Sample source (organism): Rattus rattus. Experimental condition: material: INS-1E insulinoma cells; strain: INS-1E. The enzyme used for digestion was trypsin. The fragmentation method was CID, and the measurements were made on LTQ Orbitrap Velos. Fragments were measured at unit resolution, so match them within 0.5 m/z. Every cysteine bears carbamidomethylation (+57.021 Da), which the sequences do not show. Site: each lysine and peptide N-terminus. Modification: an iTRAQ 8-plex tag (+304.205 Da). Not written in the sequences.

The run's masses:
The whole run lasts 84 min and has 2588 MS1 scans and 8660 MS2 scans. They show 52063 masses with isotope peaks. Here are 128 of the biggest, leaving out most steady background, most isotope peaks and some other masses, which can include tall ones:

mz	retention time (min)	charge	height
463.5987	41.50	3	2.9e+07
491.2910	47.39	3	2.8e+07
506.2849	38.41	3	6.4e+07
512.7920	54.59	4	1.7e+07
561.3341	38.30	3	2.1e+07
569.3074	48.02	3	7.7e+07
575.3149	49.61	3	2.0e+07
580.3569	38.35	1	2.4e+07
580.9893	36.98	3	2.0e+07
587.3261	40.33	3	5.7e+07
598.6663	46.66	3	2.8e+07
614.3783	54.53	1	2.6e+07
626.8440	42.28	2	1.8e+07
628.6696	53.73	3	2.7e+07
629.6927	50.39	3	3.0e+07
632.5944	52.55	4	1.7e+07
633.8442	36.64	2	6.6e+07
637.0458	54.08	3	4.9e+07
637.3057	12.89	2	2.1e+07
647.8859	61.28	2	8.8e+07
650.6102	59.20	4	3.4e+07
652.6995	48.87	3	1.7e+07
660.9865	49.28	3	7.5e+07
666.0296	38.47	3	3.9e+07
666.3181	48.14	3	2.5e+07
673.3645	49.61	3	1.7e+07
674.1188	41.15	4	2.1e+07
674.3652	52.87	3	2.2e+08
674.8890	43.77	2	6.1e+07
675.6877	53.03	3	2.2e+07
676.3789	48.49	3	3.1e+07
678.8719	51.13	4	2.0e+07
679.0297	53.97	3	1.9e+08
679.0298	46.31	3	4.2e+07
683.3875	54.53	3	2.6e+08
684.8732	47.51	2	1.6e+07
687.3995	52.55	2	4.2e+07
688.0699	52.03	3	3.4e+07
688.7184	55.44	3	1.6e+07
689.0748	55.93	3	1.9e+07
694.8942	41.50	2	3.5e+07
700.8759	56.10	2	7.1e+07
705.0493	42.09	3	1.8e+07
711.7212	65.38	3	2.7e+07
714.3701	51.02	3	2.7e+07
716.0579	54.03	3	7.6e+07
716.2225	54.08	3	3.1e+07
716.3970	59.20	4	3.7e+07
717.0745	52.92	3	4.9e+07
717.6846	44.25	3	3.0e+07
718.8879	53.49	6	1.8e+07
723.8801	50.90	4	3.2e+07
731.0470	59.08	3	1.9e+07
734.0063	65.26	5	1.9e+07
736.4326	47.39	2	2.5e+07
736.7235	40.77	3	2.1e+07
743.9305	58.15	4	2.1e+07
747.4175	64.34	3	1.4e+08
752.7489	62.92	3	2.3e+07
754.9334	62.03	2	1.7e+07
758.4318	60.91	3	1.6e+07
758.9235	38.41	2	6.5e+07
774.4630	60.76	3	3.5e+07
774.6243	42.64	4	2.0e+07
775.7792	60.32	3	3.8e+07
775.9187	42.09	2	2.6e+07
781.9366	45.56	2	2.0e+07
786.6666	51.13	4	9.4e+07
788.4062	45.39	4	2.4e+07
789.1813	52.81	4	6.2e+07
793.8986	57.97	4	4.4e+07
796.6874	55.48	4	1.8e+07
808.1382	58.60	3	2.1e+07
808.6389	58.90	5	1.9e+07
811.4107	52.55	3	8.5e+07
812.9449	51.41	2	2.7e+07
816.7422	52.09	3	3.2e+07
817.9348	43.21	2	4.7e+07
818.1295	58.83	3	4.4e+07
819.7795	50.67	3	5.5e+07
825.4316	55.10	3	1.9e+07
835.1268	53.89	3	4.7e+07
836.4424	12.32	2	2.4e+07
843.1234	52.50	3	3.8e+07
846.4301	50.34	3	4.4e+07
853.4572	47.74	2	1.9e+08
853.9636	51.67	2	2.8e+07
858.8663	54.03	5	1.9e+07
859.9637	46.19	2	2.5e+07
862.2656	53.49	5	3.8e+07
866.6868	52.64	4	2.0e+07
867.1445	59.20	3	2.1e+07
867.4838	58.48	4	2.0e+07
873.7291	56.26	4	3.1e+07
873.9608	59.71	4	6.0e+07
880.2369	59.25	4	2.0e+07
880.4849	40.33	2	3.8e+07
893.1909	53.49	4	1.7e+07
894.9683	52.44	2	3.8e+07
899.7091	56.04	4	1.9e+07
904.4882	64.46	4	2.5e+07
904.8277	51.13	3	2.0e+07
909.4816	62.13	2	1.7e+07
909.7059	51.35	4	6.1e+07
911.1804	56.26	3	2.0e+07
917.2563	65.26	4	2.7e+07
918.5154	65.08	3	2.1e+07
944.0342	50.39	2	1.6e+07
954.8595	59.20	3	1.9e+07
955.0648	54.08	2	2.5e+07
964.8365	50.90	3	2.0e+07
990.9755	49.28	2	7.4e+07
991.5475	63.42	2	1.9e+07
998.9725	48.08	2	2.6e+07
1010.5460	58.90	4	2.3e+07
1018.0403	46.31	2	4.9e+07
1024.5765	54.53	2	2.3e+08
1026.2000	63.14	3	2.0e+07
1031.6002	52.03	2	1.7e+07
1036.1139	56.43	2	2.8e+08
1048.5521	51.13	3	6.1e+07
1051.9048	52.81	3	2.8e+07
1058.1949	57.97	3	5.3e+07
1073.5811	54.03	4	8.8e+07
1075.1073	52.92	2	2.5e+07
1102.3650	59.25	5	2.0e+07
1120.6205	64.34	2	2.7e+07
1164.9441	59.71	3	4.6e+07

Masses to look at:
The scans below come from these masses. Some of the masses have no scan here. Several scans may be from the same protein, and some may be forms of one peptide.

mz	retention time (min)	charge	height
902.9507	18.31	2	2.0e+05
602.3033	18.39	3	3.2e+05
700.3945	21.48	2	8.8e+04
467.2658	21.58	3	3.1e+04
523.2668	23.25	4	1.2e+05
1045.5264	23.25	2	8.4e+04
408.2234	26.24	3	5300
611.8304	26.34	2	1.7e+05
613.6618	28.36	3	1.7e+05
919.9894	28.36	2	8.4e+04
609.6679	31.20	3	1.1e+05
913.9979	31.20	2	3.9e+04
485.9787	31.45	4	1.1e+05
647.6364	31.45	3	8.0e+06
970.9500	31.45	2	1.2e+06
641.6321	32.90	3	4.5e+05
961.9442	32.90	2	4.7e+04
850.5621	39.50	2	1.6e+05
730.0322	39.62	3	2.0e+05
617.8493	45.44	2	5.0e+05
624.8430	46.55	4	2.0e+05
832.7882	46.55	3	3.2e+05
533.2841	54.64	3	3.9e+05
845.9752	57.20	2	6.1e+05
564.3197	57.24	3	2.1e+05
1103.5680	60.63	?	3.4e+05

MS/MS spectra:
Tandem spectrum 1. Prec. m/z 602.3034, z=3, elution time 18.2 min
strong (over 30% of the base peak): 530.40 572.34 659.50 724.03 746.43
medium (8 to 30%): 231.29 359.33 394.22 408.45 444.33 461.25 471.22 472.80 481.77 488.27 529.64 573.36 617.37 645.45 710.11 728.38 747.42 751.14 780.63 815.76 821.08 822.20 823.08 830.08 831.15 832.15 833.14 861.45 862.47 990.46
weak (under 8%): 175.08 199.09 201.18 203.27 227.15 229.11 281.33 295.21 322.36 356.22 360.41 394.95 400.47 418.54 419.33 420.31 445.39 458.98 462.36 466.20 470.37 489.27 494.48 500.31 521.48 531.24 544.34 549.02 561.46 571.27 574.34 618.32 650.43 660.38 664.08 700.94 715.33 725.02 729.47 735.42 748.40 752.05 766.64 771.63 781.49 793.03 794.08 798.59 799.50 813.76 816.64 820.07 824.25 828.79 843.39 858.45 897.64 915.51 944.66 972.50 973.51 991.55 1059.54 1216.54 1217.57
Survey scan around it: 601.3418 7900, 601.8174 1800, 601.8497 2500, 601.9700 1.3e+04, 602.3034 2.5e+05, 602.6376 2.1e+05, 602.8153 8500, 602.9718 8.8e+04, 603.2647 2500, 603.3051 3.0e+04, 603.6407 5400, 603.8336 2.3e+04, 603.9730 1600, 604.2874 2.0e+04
Fragment assignments:
175.08 y1
231.29 b1++
359.33 y3
360.41 y3 isotope
408.45 b4++
461.25 b1
462.36 b1 isotope
471.22 y4-NH3
472.80 b5++
488.27 y4
489.27 y4 isotope
530.40 b6++
561.46 a2
572.34 b2-NH3
573.36 b2-NH3 isotope
617.37 y5
618.32 y5 isotope
659.50 b8++
724.03 b9++
728.38 y6-H2O
729.47 y6-H2O isotope
746.43 y6
747.42 y6 isotope
780.63 b10++
815.76 b11++
861.45 y7
862.47 y7 isotope
944.66 b5
990.46 y8
991.55 y8 isotope
1059.54 b6
1216.54 y10
1217.57 y10 isotope
Best match: RQPEEDEEELAR, near certain, 99%
Protein: AP-3 complex subunit delta-1 (Ap3d1, F7F0K5, Rattus norvegicus)

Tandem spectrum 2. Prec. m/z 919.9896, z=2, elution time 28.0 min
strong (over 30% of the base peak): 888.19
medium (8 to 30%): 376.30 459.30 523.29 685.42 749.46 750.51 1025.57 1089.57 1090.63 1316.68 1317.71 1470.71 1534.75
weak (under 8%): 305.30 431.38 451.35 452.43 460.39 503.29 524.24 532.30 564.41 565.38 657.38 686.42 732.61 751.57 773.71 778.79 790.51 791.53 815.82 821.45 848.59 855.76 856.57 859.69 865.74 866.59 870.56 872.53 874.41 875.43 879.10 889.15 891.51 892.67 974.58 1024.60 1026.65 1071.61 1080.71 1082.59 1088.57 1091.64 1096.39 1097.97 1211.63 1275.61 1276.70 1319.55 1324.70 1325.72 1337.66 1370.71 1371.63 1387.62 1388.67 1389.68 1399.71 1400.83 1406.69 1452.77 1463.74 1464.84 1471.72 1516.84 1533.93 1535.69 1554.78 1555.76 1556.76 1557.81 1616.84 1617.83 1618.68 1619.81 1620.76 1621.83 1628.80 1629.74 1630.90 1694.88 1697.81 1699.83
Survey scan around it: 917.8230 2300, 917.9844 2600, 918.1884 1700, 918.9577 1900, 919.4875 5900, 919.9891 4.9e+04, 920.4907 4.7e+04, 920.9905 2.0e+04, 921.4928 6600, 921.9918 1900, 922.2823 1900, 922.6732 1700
Fragment assignments:
376.30 b1
451.35 y1
452.43 y1 isotope
523.29 b2
524.24 b2 isotope
564.41 y2
565.38 y2 isotope
749.46 b4
750.51 y4
751.57 y4 isotope
974.58 b6
1089.57 b7
1090.63 y7
1091.64 y7 isotope
1275.61 b9
1276.70 b9 isotope
1316.68 y9
1317.71 y9 isotope
1388.67 b10
1389.68 b10 isotope
1463.74 y10
1464.84 y10 isotope
Best match: AM[Oxidation]PEPQDGELK, near certain, 99%
Protein: Vesicle amine transport 1-like (Vat1l, M0R3N4, Rattus norvegicus)

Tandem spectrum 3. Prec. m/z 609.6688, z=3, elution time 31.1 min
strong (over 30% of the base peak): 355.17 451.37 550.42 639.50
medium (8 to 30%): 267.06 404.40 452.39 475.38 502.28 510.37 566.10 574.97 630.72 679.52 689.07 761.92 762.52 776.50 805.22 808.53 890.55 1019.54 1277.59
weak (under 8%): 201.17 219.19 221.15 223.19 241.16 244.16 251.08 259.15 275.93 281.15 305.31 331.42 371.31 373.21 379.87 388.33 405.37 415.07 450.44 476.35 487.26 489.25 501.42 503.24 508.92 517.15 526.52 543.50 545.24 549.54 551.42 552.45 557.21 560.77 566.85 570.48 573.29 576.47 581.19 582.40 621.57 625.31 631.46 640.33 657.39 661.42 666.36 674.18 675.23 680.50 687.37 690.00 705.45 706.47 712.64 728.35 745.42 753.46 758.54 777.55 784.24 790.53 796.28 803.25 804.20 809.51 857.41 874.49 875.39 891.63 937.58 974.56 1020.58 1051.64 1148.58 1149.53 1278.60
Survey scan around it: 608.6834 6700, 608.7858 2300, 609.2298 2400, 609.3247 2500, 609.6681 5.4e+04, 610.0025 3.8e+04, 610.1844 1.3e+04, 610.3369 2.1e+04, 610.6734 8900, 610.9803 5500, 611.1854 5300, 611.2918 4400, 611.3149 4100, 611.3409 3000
Fragment assignments:
404.40 b1
405.37 b1 isotope
451.37 y1
452.39 y1 isotope
475.38 b2
476.35 b2 isotope
510.37 b7++
526.52 y6++
550.42 y2
551.42 y2 isotope
566.10 b8-H2O++
574.97 b8++
576.47 a3
639.50 b9++
679.52 y3
680.50 y3 isotope
689.07 b10++
705.45 b4
706.47 b4 isotope
776.50 b5
777.55 b5 isotope
790.53 y4-H2O
808.53 y4
809.51 y4 isotope
890.55 b6
891.63 b6 isotope
937.58 y5
1019.54 b7
1020.58 b7 isotope
1051.64 y6
1148.58 b8
1149.53 b8 isotope
1277.59 b9
1278.60 b9 isotope
Best match: VAETANEEEVK, near certain, 99%
Protein: ATP-binding cassette sub-family E member 1 (Abce1, A6IYH8, Rattus norvegicus)

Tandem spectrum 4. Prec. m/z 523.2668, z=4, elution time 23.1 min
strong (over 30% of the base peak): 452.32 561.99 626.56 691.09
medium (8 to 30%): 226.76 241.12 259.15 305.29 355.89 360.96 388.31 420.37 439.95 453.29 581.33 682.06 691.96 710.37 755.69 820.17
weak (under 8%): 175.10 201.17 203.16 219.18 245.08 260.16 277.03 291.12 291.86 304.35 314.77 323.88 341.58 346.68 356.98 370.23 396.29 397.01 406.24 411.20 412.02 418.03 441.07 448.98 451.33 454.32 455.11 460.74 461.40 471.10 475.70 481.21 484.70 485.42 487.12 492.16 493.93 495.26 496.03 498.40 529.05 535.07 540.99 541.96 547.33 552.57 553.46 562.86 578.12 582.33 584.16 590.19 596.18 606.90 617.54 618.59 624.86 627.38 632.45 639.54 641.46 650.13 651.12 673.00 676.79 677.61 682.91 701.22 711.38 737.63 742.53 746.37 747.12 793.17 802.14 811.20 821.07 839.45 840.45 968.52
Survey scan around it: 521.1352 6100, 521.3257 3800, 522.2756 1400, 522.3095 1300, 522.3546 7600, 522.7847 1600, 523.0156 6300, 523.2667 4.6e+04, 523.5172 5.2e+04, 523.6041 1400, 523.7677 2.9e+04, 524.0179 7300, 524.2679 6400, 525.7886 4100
Fragment assignments:
175.10 y1
226.76 b1++
355.89 b3++
360.96 y3++
420.37 b4++
439.95 y5++
452.32 b1
453.29 b1 isotope
561.99 y7++
581.33 b2
582.33 b2 isotope
626.56 y8++
682.06 y9-H2O++
691.09 y9++
710.37 b3
711.38 b3 isotope
755.69 y10++
820.17 y11++
839.45 b4
840.45 b4 isotope
968.52 b5
Best match: M[Oxidation]EEEEDESALKR, near certain, 99%
Protein: DNA replication licensing factor MCM6 (Mcm6, A0ABK0L4H1, Rattus norvegicus)

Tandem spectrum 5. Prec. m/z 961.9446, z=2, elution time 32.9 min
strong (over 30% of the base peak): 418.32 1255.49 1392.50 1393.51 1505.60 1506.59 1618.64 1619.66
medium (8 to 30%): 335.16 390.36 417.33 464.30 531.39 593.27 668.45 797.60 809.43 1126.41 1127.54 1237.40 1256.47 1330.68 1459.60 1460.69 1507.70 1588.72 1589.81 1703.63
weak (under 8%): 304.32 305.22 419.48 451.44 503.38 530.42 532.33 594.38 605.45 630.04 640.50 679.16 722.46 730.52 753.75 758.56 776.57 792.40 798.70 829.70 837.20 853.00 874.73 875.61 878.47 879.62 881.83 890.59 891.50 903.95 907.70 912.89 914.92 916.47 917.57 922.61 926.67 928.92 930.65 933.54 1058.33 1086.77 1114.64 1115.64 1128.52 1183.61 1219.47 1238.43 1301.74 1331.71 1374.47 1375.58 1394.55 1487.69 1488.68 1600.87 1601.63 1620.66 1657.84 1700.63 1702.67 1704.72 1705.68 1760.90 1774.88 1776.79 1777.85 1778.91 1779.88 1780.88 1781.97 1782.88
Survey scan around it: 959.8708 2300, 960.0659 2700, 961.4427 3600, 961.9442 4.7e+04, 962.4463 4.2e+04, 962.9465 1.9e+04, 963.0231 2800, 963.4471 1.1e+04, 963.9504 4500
Fragment assignments:
335.16 y2
390.36 a1
418.32 b1
419.48 b1 isotope
464.30 y3
503.38 a2
531.39 b2
532.33 b2 isotope
593.27 y4
594.38 y4 isotope
640.50 a3
668.45 b3
797.60 b4
798.70 b4 isotope
809.43 y6
933.54 b6-H2O
1114.64 b7
1115.64 b7 isotope
1126.41 y9
1127.54 y9 isotope
1183.61 b8-H2O
1237.40 y10-H2O
1255.49 y10
1256.47 y10 isotope
1330.68 b9
1331.71 b9 isotope
1374.47 y11-H2O
1392.50 y11
1393.51 y11 isotope
1459.60 b10
1460.69 b10 isotope
1487.69 y12-H2O
1488.68 y12-NH3
1505.60 y12
1506.59 y12 isotope
1588.72 b11
1589.81 b11 isotope
Best match: IIHED[Dehydrated]GYSEEECR, likely, 70%; alternatively something unlisted, long shot, 30%
Protein: Guanine nucleotide-binding protein G(i) subunit alpha-2 (Gnai2, P04897, Rattus norvegicus), if the peptide is right

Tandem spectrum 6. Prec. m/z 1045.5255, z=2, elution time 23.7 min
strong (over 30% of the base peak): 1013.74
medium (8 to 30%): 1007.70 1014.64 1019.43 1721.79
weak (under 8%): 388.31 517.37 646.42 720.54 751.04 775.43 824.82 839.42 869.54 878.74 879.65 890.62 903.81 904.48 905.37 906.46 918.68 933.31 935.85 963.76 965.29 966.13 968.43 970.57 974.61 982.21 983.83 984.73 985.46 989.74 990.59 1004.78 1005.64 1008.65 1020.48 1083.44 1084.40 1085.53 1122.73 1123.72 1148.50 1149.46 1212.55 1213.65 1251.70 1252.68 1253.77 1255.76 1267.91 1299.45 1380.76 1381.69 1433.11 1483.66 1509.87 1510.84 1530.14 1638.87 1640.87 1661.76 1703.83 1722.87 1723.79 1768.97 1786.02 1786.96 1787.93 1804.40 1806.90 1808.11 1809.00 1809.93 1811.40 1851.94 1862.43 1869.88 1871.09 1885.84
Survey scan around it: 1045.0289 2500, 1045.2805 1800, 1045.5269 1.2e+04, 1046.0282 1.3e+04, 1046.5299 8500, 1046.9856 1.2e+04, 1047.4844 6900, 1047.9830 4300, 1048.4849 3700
Fragment assignments:
839.42 b4
878.74 y5
879.65 y5 isotope
968.43 b5
1007.70 y6
1008.65 y6 isotope
1083.44 b6
1084.40 b6 isotope
1251.70 y8
1252.68 y8 isotope
1380.76 y9
1381.69 y9 isotope
Best match: M[Oxidation]EEEEDESALKR, very likely, 90%
Protein: DNA replication licensing factor MCM6 (Mcm6, A0ABK0L4H1, Rattus norvegicus)

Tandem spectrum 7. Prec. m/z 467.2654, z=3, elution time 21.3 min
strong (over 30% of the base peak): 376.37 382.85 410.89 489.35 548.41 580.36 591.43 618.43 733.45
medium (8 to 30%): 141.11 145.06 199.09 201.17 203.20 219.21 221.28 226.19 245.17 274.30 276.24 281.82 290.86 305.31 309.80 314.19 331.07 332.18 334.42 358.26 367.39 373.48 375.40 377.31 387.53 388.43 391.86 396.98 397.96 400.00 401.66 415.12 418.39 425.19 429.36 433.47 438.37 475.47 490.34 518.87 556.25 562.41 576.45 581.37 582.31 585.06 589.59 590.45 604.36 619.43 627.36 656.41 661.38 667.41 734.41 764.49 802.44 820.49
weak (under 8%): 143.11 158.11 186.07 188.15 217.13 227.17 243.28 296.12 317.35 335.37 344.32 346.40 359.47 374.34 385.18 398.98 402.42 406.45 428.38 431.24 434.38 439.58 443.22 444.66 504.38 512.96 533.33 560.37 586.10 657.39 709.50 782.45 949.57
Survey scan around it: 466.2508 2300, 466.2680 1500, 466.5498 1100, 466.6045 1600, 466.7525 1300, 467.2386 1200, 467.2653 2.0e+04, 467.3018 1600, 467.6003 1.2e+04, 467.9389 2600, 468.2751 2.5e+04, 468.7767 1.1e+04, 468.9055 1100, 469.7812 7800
Fragment assignments:
290.86 y2++
334.42 y3++
367.39 b4++
376.37 b1
377.31 b1 isotope
382.85 y4-H2O++
391.86 y4++
410.89 b5++
475.47 b6++
489.35 b2
490.34 b2 isotope
512.96 y6++
562.41 y2-H2O
580.36 y2
581.37 y2 isotope
590.45 a3
618.43 b3
619.43 b3 isotope
667.41 y3
733.45 b4
734.41 b4 isotope
782.45 y4
802.44 b5-H2O
820.49 b5
949.57 b6
Best match: ALEDSEK, near certain, 99%
Protein: Zinc finger CCCH-type containing 7B (Zc3h7b, A0ABK0L6W0, Rattus norvegicus)

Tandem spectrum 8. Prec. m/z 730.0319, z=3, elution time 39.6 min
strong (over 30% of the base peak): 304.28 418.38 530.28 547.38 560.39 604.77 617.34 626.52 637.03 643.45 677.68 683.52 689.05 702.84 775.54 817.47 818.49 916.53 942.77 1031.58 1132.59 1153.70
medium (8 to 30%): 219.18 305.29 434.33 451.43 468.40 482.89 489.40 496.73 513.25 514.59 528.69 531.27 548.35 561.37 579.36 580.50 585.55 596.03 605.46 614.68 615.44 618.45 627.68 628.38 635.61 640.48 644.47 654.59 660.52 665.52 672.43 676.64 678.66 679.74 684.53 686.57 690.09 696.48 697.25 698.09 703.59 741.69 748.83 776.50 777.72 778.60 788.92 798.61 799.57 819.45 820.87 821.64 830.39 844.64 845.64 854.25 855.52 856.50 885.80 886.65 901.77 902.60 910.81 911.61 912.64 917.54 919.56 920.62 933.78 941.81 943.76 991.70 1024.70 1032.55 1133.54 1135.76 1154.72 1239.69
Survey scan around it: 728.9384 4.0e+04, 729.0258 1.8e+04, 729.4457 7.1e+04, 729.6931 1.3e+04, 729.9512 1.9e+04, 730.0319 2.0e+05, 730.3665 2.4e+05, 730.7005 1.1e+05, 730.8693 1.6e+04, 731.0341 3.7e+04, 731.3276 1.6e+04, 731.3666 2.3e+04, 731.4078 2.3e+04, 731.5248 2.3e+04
Fragment assignments:
304.28 y2
418.38 b1
489.40 b2
513.25 y4-NH3
530.28 y4
531.27 y4 isotope
560.39 b3
561.37 b3 isotope
579.36 b8++
617.34 y5
618.45 y5 isotope
635.61 y11++
637.03 b9++
686.57 b10++
741.69 y13++
817.47 y7
818.49 y7 isotope
916.53 y8
917.54 y8 isotope
919.56 b6
920.62 b6 isotope
1031.58 y9
1032.55 y9 isotope
1132.59 y10
1133.54 y10 isotope
Best match: LAAM[Oxidation]PDHTDVSLSPEER, near certain, 99%
Protein: AMSH-like protease (Stambpl1, M0RA63, Rattus norvegicus)

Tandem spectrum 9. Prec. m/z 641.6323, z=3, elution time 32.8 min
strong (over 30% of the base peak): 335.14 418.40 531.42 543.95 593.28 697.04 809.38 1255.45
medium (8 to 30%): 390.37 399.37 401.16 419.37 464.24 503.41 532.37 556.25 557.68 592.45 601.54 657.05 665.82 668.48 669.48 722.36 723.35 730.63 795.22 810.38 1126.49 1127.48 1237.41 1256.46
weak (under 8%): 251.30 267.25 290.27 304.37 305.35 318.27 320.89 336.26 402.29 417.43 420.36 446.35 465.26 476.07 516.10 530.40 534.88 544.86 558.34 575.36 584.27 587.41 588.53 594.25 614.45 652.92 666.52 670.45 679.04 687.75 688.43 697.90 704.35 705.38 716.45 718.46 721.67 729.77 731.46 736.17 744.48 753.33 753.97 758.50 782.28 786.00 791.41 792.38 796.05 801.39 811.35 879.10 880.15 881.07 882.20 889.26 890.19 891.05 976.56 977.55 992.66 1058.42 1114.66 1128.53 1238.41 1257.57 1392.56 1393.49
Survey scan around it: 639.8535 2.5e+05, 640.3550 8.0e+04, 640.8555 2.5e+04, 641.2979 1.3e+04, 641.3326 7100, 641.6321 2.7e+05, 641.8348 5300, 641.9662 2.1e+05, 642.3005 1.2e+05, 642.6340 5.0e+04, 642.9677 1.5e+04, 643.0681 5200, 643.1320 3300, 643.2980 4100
Fragment assignments:
335.14 y2
390.37 a1
399.37 b4++
418.40 b1
419.37 b1 isotope
464.24 y3
465.26 y3 isotope
503.41 a2
531.42 b2
532.37 b2 isotope
557.68 b7++
592.45 b8-H2O++
593.28 y4
594.25 y4 isotope
601.54 b8++
657.05 b9-H2O++
665.82 b9++
668.48 b3
697.04 y11++
704.35 y5-H2O
722.36 y5
723.35 y5 isotope
730.63 b10++
753.33 y12++
795.22 b11++
809.38 y6
810.38 y6 isotope
1114.66 b7
1126.49 y9
1127.48 y9 isotope
1255.45 y10
1256.46 y10 isotope
1392.56 y11
1393.49 y11 isotope
Best match: IIHED[Dehydrated]GYSEEECR, likely, 80%; alternatively IIHE[Dehydrated]DGYSEEECR, long shot, 5%
Protein: Guanine nucleotide-binding protein G(i) subunit alpha-2 (Gnai2, P04897, Rattus norvegicus)

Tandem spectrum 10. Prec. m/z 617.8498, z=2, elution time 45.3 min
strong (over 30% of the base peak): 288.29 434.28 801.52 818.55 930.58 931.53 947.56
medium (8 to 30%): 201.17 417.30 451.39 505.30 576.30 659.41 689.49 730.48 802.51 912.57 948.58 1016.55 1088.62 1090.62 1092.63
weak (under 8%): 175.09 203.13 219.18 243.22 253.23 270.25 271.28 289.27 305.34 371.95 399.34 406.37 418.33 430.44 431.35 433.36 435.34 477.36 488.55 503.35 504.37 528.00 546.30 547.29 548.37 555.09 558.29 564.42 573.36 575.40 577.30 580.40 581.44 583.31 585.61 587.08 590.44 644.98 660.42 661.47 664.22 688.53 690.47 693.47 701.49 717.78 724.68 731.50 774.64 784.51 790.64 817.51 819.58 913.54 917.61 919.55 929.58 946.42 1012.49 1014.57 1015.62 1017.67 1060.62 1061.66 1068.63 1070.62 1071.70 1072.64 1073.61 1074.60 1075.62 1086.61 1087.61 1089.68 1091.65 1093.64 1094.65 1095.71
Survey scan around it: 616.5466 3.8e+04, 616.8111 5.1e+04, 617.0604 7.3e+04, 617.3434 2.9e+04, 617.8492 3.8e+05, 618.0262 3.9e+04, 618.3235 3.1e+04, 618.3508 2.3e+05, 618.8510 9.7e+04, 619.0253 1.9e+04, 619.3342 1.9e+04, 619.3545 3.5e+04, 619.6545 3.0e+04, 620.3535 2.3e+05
Fragment assignments:
175.09 y1
270.25 y2-H2O
288.29 y2
399.34 y3-H2O
406.37 a1
417.30 y3
418.33 y3 isotope
434.28 b1
435.34 b1 isotope
477.36 a2
505.30 b2
546.30 y4
547.29 y4 isotope
548.37 a3
558.29 b3-H2O
576.30 b3
577.30 b3 isotope
659.41 y5
660.42 y5 isotope
689.49 b4
690.47 b4 isotope
730.48 y6
731.50 y6 isotope
784.51 y7-NH3
801.52 y7
802.51 y7 isotope
818.55 b5
819.58 b5 isotope
929.58 b6-H2O
947.56 b6
948.58 b6 isotope
1060.62 b7
1061.66 b7 isotope
Best match: EAALEELR, near certain, 99%
Protein: Ligand-dependent nuclear receptor-interacting factor 1 (Lrif1, Q499M7, Rattus norvegicus)

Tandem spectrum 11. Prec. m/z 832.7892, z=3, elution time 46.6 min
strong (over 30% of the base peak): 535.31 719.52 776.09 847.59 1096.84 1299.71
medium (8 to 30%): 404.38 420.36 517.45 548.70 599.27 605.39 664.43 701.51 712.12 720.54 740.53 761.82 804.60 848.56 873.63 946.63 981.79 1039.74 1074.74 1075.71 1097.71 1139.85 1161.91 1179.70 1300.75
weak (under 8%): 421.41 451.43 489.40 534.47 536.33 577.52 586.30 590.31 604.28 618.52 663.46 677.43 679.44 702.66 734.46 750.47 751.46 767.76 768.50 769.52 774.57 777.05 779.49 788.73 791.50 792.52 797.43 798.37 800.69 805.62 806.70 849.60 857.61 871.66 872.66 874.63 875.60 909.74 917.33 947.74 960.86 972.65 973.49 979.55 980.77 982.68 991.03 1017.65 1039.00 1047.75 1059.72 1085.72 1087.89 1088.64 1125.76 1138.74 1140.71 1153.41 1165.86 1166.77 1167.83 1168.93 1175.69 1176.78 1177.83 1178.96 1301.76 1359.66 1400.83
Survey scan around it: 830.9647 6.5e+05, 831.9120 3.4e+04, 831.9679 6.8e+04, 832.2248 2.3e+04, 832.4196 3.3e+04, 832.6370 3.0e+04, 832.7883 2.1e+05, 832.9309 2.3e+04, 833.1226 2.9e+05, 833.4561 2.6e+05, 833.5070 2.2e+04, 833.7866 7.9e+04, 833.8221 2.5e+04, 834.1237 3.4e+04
Fragment assignments:
420.36 b1
421.41 b1 isotope
517.45 b2-H2O
535.31 b2
536.33 b2 isotope
664.43 b3
679.44 y5
712.12 b7++
740.53 b8++
750.47 y6
776.09 b9++
847.59 y7
848.56 y7 isotope
909.74 b12++
946.63 y8
947.74 y8 isotope
981.79 y15++
1017.65 y9
1047.75 b14++
1074.74 y10
1075.71 y10 isotope
1096.84 b4
1097.71 b4 isotope
1161.91 b16++
1179.70 b5-H2O
1299.71 y12
1300.75 y12 isotope
1400.83 y13
Best match: DDEKTPQGAVPAYLLDR, near certain, 99%
Protein: Ribosome biogenesis protein NSA2 homolog (Nsa2, Q9QYU7, Rattus norvegicus)

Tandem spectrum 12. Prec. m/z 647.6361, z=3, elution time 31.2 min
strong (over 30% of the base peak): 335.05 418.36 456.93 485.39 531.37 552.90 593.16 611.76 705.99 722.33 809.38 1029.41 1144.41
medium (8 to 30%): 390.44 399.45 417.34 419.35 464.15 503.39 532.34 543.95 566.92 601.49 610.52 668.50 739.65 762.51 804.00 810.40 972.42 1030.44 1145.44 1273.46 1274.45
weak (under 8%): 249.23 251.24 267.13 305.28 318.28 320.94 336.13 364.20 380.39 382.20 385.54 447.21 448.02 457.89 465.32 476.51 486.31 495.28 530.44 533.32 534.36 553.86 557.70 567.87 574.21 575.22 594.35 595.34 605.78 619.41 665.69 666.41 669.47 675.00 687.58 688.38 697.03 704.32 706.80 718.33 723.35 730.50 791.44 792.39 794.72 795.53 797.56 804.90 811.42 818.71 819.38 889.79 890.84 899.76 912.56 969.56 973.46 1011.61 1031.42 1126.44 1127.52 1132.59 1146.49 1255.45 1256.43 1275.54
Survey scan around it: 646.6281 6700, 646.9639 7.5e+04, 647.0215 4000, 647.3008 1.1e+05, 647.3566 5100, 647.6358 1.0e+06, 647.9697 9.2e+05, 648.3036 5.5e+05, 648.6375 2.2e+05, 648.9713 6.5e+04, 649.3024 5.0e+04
Fragment assignments:
335.05 y2 or b3++
390.44 b4-H2O++ or a1
399.45 b4++
418.36 b1
419.35 b1 isotope
447.21 y3-NH3
456.93 b5++
464.15 y3
465.32 y3 isotope
485.39 b6++
503.39 a2
531.37 b2
532.34 b2 isotope
566.92 b7++
575.22 y4-H2O
593.16 y4
594.35 y4 isotope
601.49 b8-H2O++
610.52 b8++
668.50 b3
669.47 b3 isotope
704.32 y5-H2O
705.99 y11++
722.33 y5
723.35 y5 isotope
739.65 b10++
762.51 y12++
797.56 b4
804.00 b11++
809.38 y6
810.40 y6 isotope
912.56 b5
969.56 b6
972.42 y7
973.46 y7 isotope
1029.41 y8
1030.44 y8 isotope
1132.59 b7
1144.41 y9
1145.44 y9 isotope
1273.46 y10
1274.45 y10 isotope
Best match: IIHEDGYSEEECR, near certain, 99%
Protein: Guanine nucleotide-binding protein G(i) subunit alpha-2 (Gnai2, P04897, Rattus norvegicus)

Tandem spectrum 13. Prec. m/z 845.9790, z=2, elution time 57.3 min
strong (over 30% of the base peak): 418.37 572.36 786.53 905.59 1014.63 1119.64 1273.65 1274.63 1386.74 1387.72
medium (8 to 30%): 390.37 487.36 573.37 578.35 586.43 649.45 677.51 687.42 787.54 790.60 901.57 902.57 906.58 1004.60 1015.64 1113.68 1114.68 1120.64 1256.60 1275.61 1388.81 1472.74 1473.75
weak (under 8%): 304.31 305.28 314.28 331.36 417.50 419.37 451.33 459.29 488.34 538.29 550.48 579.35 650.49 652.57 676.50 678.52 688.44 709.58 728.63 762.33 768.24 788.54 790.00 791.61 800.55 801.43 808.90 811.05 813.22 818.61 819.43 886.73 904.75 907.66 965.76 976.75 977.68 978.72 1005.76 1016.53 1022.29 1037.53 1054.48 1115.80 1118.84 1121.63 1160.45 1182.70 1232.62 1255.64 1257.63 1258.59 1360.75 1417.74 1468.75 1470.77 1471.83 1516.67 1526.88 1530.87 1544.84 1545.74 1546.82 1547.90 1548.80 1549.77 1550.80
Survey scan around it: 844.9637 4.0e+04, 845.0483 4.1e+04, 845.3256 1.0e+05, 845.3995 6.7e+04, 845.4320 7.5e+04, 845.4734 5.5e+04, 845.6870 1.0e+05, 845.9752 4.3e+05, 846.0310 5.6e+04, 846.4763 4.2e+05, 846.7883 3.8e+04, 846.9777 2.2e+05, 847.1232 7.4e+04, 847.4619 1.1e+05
Fragment assignments:
314.28 y3-NH3
331.36 y3
390.37 a1
418.37 b1
419.37 b1 isotope
451.33 y8++
459.29 y4
550.48 a2
572.36 y5
573.37 y5 isotope
578.35 b2
579.35 b2 isotope
649.45 a3
677.51 b3
678.52 b3 isotope
687.42 y6
688.44 y6 isotope
786.53 y7
787.54 y7 isotope
790.60 b4
791.61 b4 isotope
901.57 y8
902.57 y8 isotope
905.59 b5
906.58 b5 isotope
1004.60 b6
1005.76 b6 isotope
1014.63 y9
1015.64 y9 isotope
1113.68 y10
1114.68 y10 isotope
1119.64 b7
1120.64 b7 isotope
1255.64 y11-H2O
1256.60 y11-NH3
1257.63 y11-NH3 isotope
1273.65 y11
1274.63 y11 isotope
1360.75 b9
1417.74 b10
Best match: ICVLDVDLQGVR, near certain, 99%
Protein: Guanylate kinase (Guk1, A6HEY0, Rattus norvegicus)

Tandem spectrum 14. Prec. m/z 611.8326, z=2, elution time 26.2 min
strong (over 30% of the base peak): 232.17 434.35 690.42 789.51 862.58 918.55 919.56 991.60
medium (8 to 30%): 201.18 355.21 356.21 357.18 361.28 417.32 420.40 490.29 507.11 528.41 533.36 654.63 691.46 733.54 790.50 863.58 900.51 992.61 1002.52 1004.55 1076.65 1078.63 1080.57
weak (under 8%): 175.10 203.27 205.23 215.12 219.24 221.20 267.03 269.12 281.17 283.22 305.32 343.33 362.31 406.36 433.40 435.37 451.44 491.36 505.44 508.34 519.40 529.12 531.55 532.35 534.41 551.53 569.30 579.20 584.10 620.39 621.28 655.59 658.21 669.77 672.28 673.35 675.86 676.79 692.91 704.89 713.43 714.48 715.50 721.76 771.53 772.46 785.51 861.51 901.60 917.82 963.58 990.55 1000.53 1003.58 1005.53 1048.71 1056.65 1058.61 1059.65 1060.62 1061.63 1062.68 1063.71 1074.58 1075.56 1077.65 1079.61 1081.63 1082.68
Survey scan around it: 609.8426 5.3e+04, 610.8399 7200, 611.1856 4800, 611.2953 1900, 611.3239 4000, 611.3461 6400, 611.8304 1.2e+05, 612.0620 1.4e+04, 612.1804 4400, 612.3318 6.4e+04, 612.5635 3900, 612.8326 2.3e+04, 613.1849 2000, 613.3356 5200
Fragment assignments:
175.10 y1
232.17 y2
361.28 y3
362.31 y3 isotope
406.36 a1
434.35 b1
435.37 b1 isotope
490.29 y4
491.36 y4 isotope
505.44 a2
533.36 b2
534.41 b2 isotope
620.39 b3
621.28 b3 isotope
690.42 y6
691.46 y6 isotope
715.50 b4-H2O
733.54 b4
771.53 y7-H2O
789.51 y7
790.50 y7 isotope
862.58 b5
863.58 b5 isotope
991.60 b6
992.61 b6 isotope
1048.71 b7
Best match: EVSLEEGR, near certain, 99%
Protein: GTP-binding protein REM 2 (Rem2, Q9WTY2, Rattus norvegicus)

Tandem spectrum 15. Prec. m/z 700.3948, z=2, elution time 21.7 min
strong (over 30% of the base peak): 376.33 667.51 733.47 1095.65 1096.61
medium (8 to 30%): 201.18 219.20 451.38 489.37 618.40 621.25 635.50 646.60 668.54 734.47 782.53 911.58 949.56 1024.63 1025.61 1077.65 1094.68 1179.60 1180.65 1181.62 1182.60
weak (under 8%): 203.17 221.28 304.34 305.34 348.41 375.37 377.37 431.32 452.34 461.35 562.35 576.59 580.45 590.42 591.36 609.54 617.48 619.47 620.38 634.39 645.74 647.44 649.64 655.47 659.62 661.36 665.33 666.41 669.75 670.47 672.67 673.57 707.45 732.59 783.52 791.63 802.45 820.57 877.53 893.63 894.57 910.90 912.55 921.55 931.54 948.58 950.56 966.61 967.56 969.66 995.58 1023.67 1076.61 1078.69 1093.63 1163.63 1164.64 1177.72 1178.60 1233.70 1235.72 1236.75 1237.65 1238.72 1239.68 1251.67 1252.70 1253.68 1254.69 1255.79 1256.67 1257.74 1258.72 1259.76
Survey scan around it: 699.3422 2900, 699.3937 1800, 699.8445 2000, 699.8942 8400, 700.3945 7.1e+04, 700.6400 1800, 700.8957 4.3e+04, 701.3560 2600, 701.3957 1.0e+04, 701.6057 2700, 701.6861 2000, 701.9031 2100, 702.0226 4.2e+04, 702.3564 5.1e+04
Same neutral mass as scan 7, in a different charge state and at about the same time. Shared peaks include scan 7's b2, b3, b4, b5, b6, y2, y3 and y4.
Fragment assignments:
348.41 a1
376.33 b1
377.37 b1 isotope
451.38 y1
452.34 y1 isotope
461.35 a2
489.37 b2
580.45 y2
590.42 a3
618.40 b3
619.47 b3 isotope
667.51 y3
668.54 y3 isotope
733.47 b4
734.47 b4 isotope
782.53 y4
783.52 y4 isotope
802.45 b5-H2O
820.57 b5
911.58 y5
912.55 y5 isotope
921.55 a6
931.54 b6-H2O
949.56 b6
950.56 b6 isotope
1024.63 y6
1025.61 y6 isotope
Best match: ALEDSEK, near certain, 99%
Protein: Zinc finger CCCH-type containing 7B (Zc3h7b, A0ABK0L6W0, Rattus norvegicus)

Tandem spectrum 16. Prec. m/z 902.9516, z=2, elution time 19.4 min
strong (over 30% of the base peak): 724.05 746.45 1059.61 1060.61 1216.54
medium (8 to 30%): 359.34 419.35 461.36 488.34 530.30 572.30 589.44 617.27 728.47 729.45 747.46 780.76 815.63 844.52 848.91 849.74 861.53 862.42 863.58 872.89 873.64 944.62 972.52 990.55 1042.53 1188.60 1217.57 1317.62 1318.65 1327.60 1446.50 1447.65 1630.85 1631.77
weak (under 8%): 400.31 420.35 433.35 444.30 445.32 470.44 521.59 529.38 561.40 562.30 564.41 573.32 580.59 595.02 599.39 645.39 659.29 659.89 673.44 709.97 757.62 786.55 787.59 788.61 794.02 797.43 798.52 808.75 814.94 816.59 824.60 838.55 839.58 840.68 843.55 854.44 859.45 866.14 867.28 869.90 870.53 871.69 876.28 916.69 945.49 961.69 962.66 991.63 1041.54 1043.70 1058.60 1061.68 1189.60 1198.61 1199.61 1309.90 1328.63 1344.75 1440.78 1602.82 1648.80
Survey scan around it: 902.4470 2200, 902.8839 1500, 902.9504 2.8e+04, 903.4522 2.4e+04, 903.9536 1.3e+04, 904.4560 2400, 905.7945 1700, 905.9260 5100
The same neutral mass as scan 1, in a different charge state. Shared peaks include scan 1's b9++, y3, y4, y5, y6, y7, y8 and y10.
Fragment assignments:
359.34 y3
433.35 a1
461.36 b1
488.34 y4
530.30 b6++
561.40 a2
572.30 b2-NH3
589.44 b2
599.39 y5-H2O
617.27 y5
724.05 b9++
728.47 y6-H2O
746.45 y6
747.46 y6 isotope
787.59 a4
797.43 b4-H2O
798.52 b4-NH3
815.63 b4
816.59 b4 isotope
844.52 y7-NH3
861.53 y7
862.42 y7 isotope
944.62 b5
945.49 b5 isotope
972.52 y8-H2O
990.55 y8
991.63 y8 isotope
1041.54 b6-H2O
1042.53 b6-NH3
1043.70 b6-NH3 isotope
1059.61 b6
1060.61 b6 isotope
1188.60 b7
1189.60 b7 isotope
1198.61 y10-H2O
1216.54 y10
1217.57 y10 isotope
1317.62 b8
1318.65 b8 isotope
1327.60 y11-NH3
1328.63 y11-NH3 isotope
1344.75 y11
1602.82 a11
1630.85 b11
1631.77 b11 isotope
Best match: RQPEEDEEELAR, near certain, 99%
Protein: AP-3 complex subunit delta-1 (Ap3d1, F7F0K5, Rattus norvegicus)

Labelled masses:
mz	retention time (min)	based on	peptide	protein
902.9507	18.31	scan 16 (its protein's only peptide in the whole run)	RQPEEDEEELAR	Ap3d1 (rests on one peptide)
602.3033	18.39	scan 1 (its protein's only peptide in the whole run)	RQPEEDEEELAR	Ap3d1 (rests on one peptide)
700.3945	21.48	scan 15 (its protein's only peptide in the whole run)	ALEDSEK	Zc3h7b (rests on one peptide)
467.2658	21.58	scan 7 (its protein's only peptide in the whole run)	ALEDSEK	Zc3h7b (rests on one peptide)
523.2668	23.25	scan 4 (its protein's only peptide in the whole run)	M[Oxidation]EEEEDESALKR	Mcm6 (rests on one peptide)
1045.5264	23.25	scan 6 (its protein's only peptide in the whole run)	M[Oxidation]EEEEDESALKR	Mcm6 (rests on one peptide)
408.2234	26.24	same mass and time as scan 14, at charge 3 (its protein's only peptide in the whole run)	EVSLEEGR	Rem2 (rests on one peptide)
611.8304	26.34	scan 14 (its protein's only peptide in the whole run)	EVSLEEGR	Rem2 (rests on one peptide)
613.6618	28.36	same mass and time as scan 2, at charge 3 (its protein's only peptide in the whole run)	AM[Oxidation]PEPQDGELK	Vat1l (rests on one peptide)
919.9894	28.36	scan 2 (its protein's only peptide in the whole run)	AM[Oxidation]PEPQDGELK	Vat1l (rests on one peptide)
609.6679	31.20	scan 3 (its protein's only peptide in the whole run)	VAETANEEEVK	Abce1 (rests on one peptide)
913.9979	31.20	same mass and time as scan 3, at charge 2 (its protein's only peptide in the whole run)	VAETANEEEVK	Abce1 (rests on one peptide)
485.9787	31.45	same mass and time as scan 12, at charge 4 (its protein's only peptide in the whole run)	IIHEDGYSEEECR	Gnai2 (rests on one peptide)
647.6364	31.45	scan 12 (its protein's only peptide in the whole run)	IIHEDGYSEEECR	Gnai2 (rests on one peptide)
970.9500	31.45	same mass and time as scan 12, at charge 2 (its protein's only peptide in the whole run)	IIHEDGYSEEECR	Gnai2 (rests on one peptide)
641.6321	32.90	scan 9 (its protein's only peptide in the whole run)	IIHED[Dehydrated]GYSEEECR (site uncertain)	Gnai2 (rests on one peptide)
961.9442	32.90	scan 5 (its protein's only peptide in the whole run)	IIHED[Dehydrated]GYSEEECR (uncertain)	Gnai2, if the peptide is right (rests on one peptide)
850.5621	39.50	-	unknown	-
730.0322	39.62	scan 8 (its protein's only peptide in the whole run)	LAAM[Oxidation]PDHTDVSLSPEER	Stambpl1 (rests on one peptide)
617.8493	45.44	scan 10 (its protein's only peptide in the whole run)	EAALEELR	Lrif1 (rests on one peptide)
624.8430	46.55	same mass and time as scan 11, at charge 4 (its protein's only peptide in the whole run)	DDEKTPQGAVPAYLLDR	Nsa2 (rests on one peptide)
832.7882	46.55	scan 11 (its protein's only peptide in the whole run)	DDEKTPQGAVPAYLLDR	Nsa2 (rests on one peptide)
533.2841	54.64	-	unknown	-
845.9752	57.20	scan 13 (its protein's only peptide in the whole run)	ICVLDVDLQGVR	Guk1 (rests on one peptide)
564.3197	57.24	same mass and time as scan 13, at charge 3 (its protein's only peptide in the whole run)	ICVLDVDLQGVR	Guk1 (rests on one peptide)
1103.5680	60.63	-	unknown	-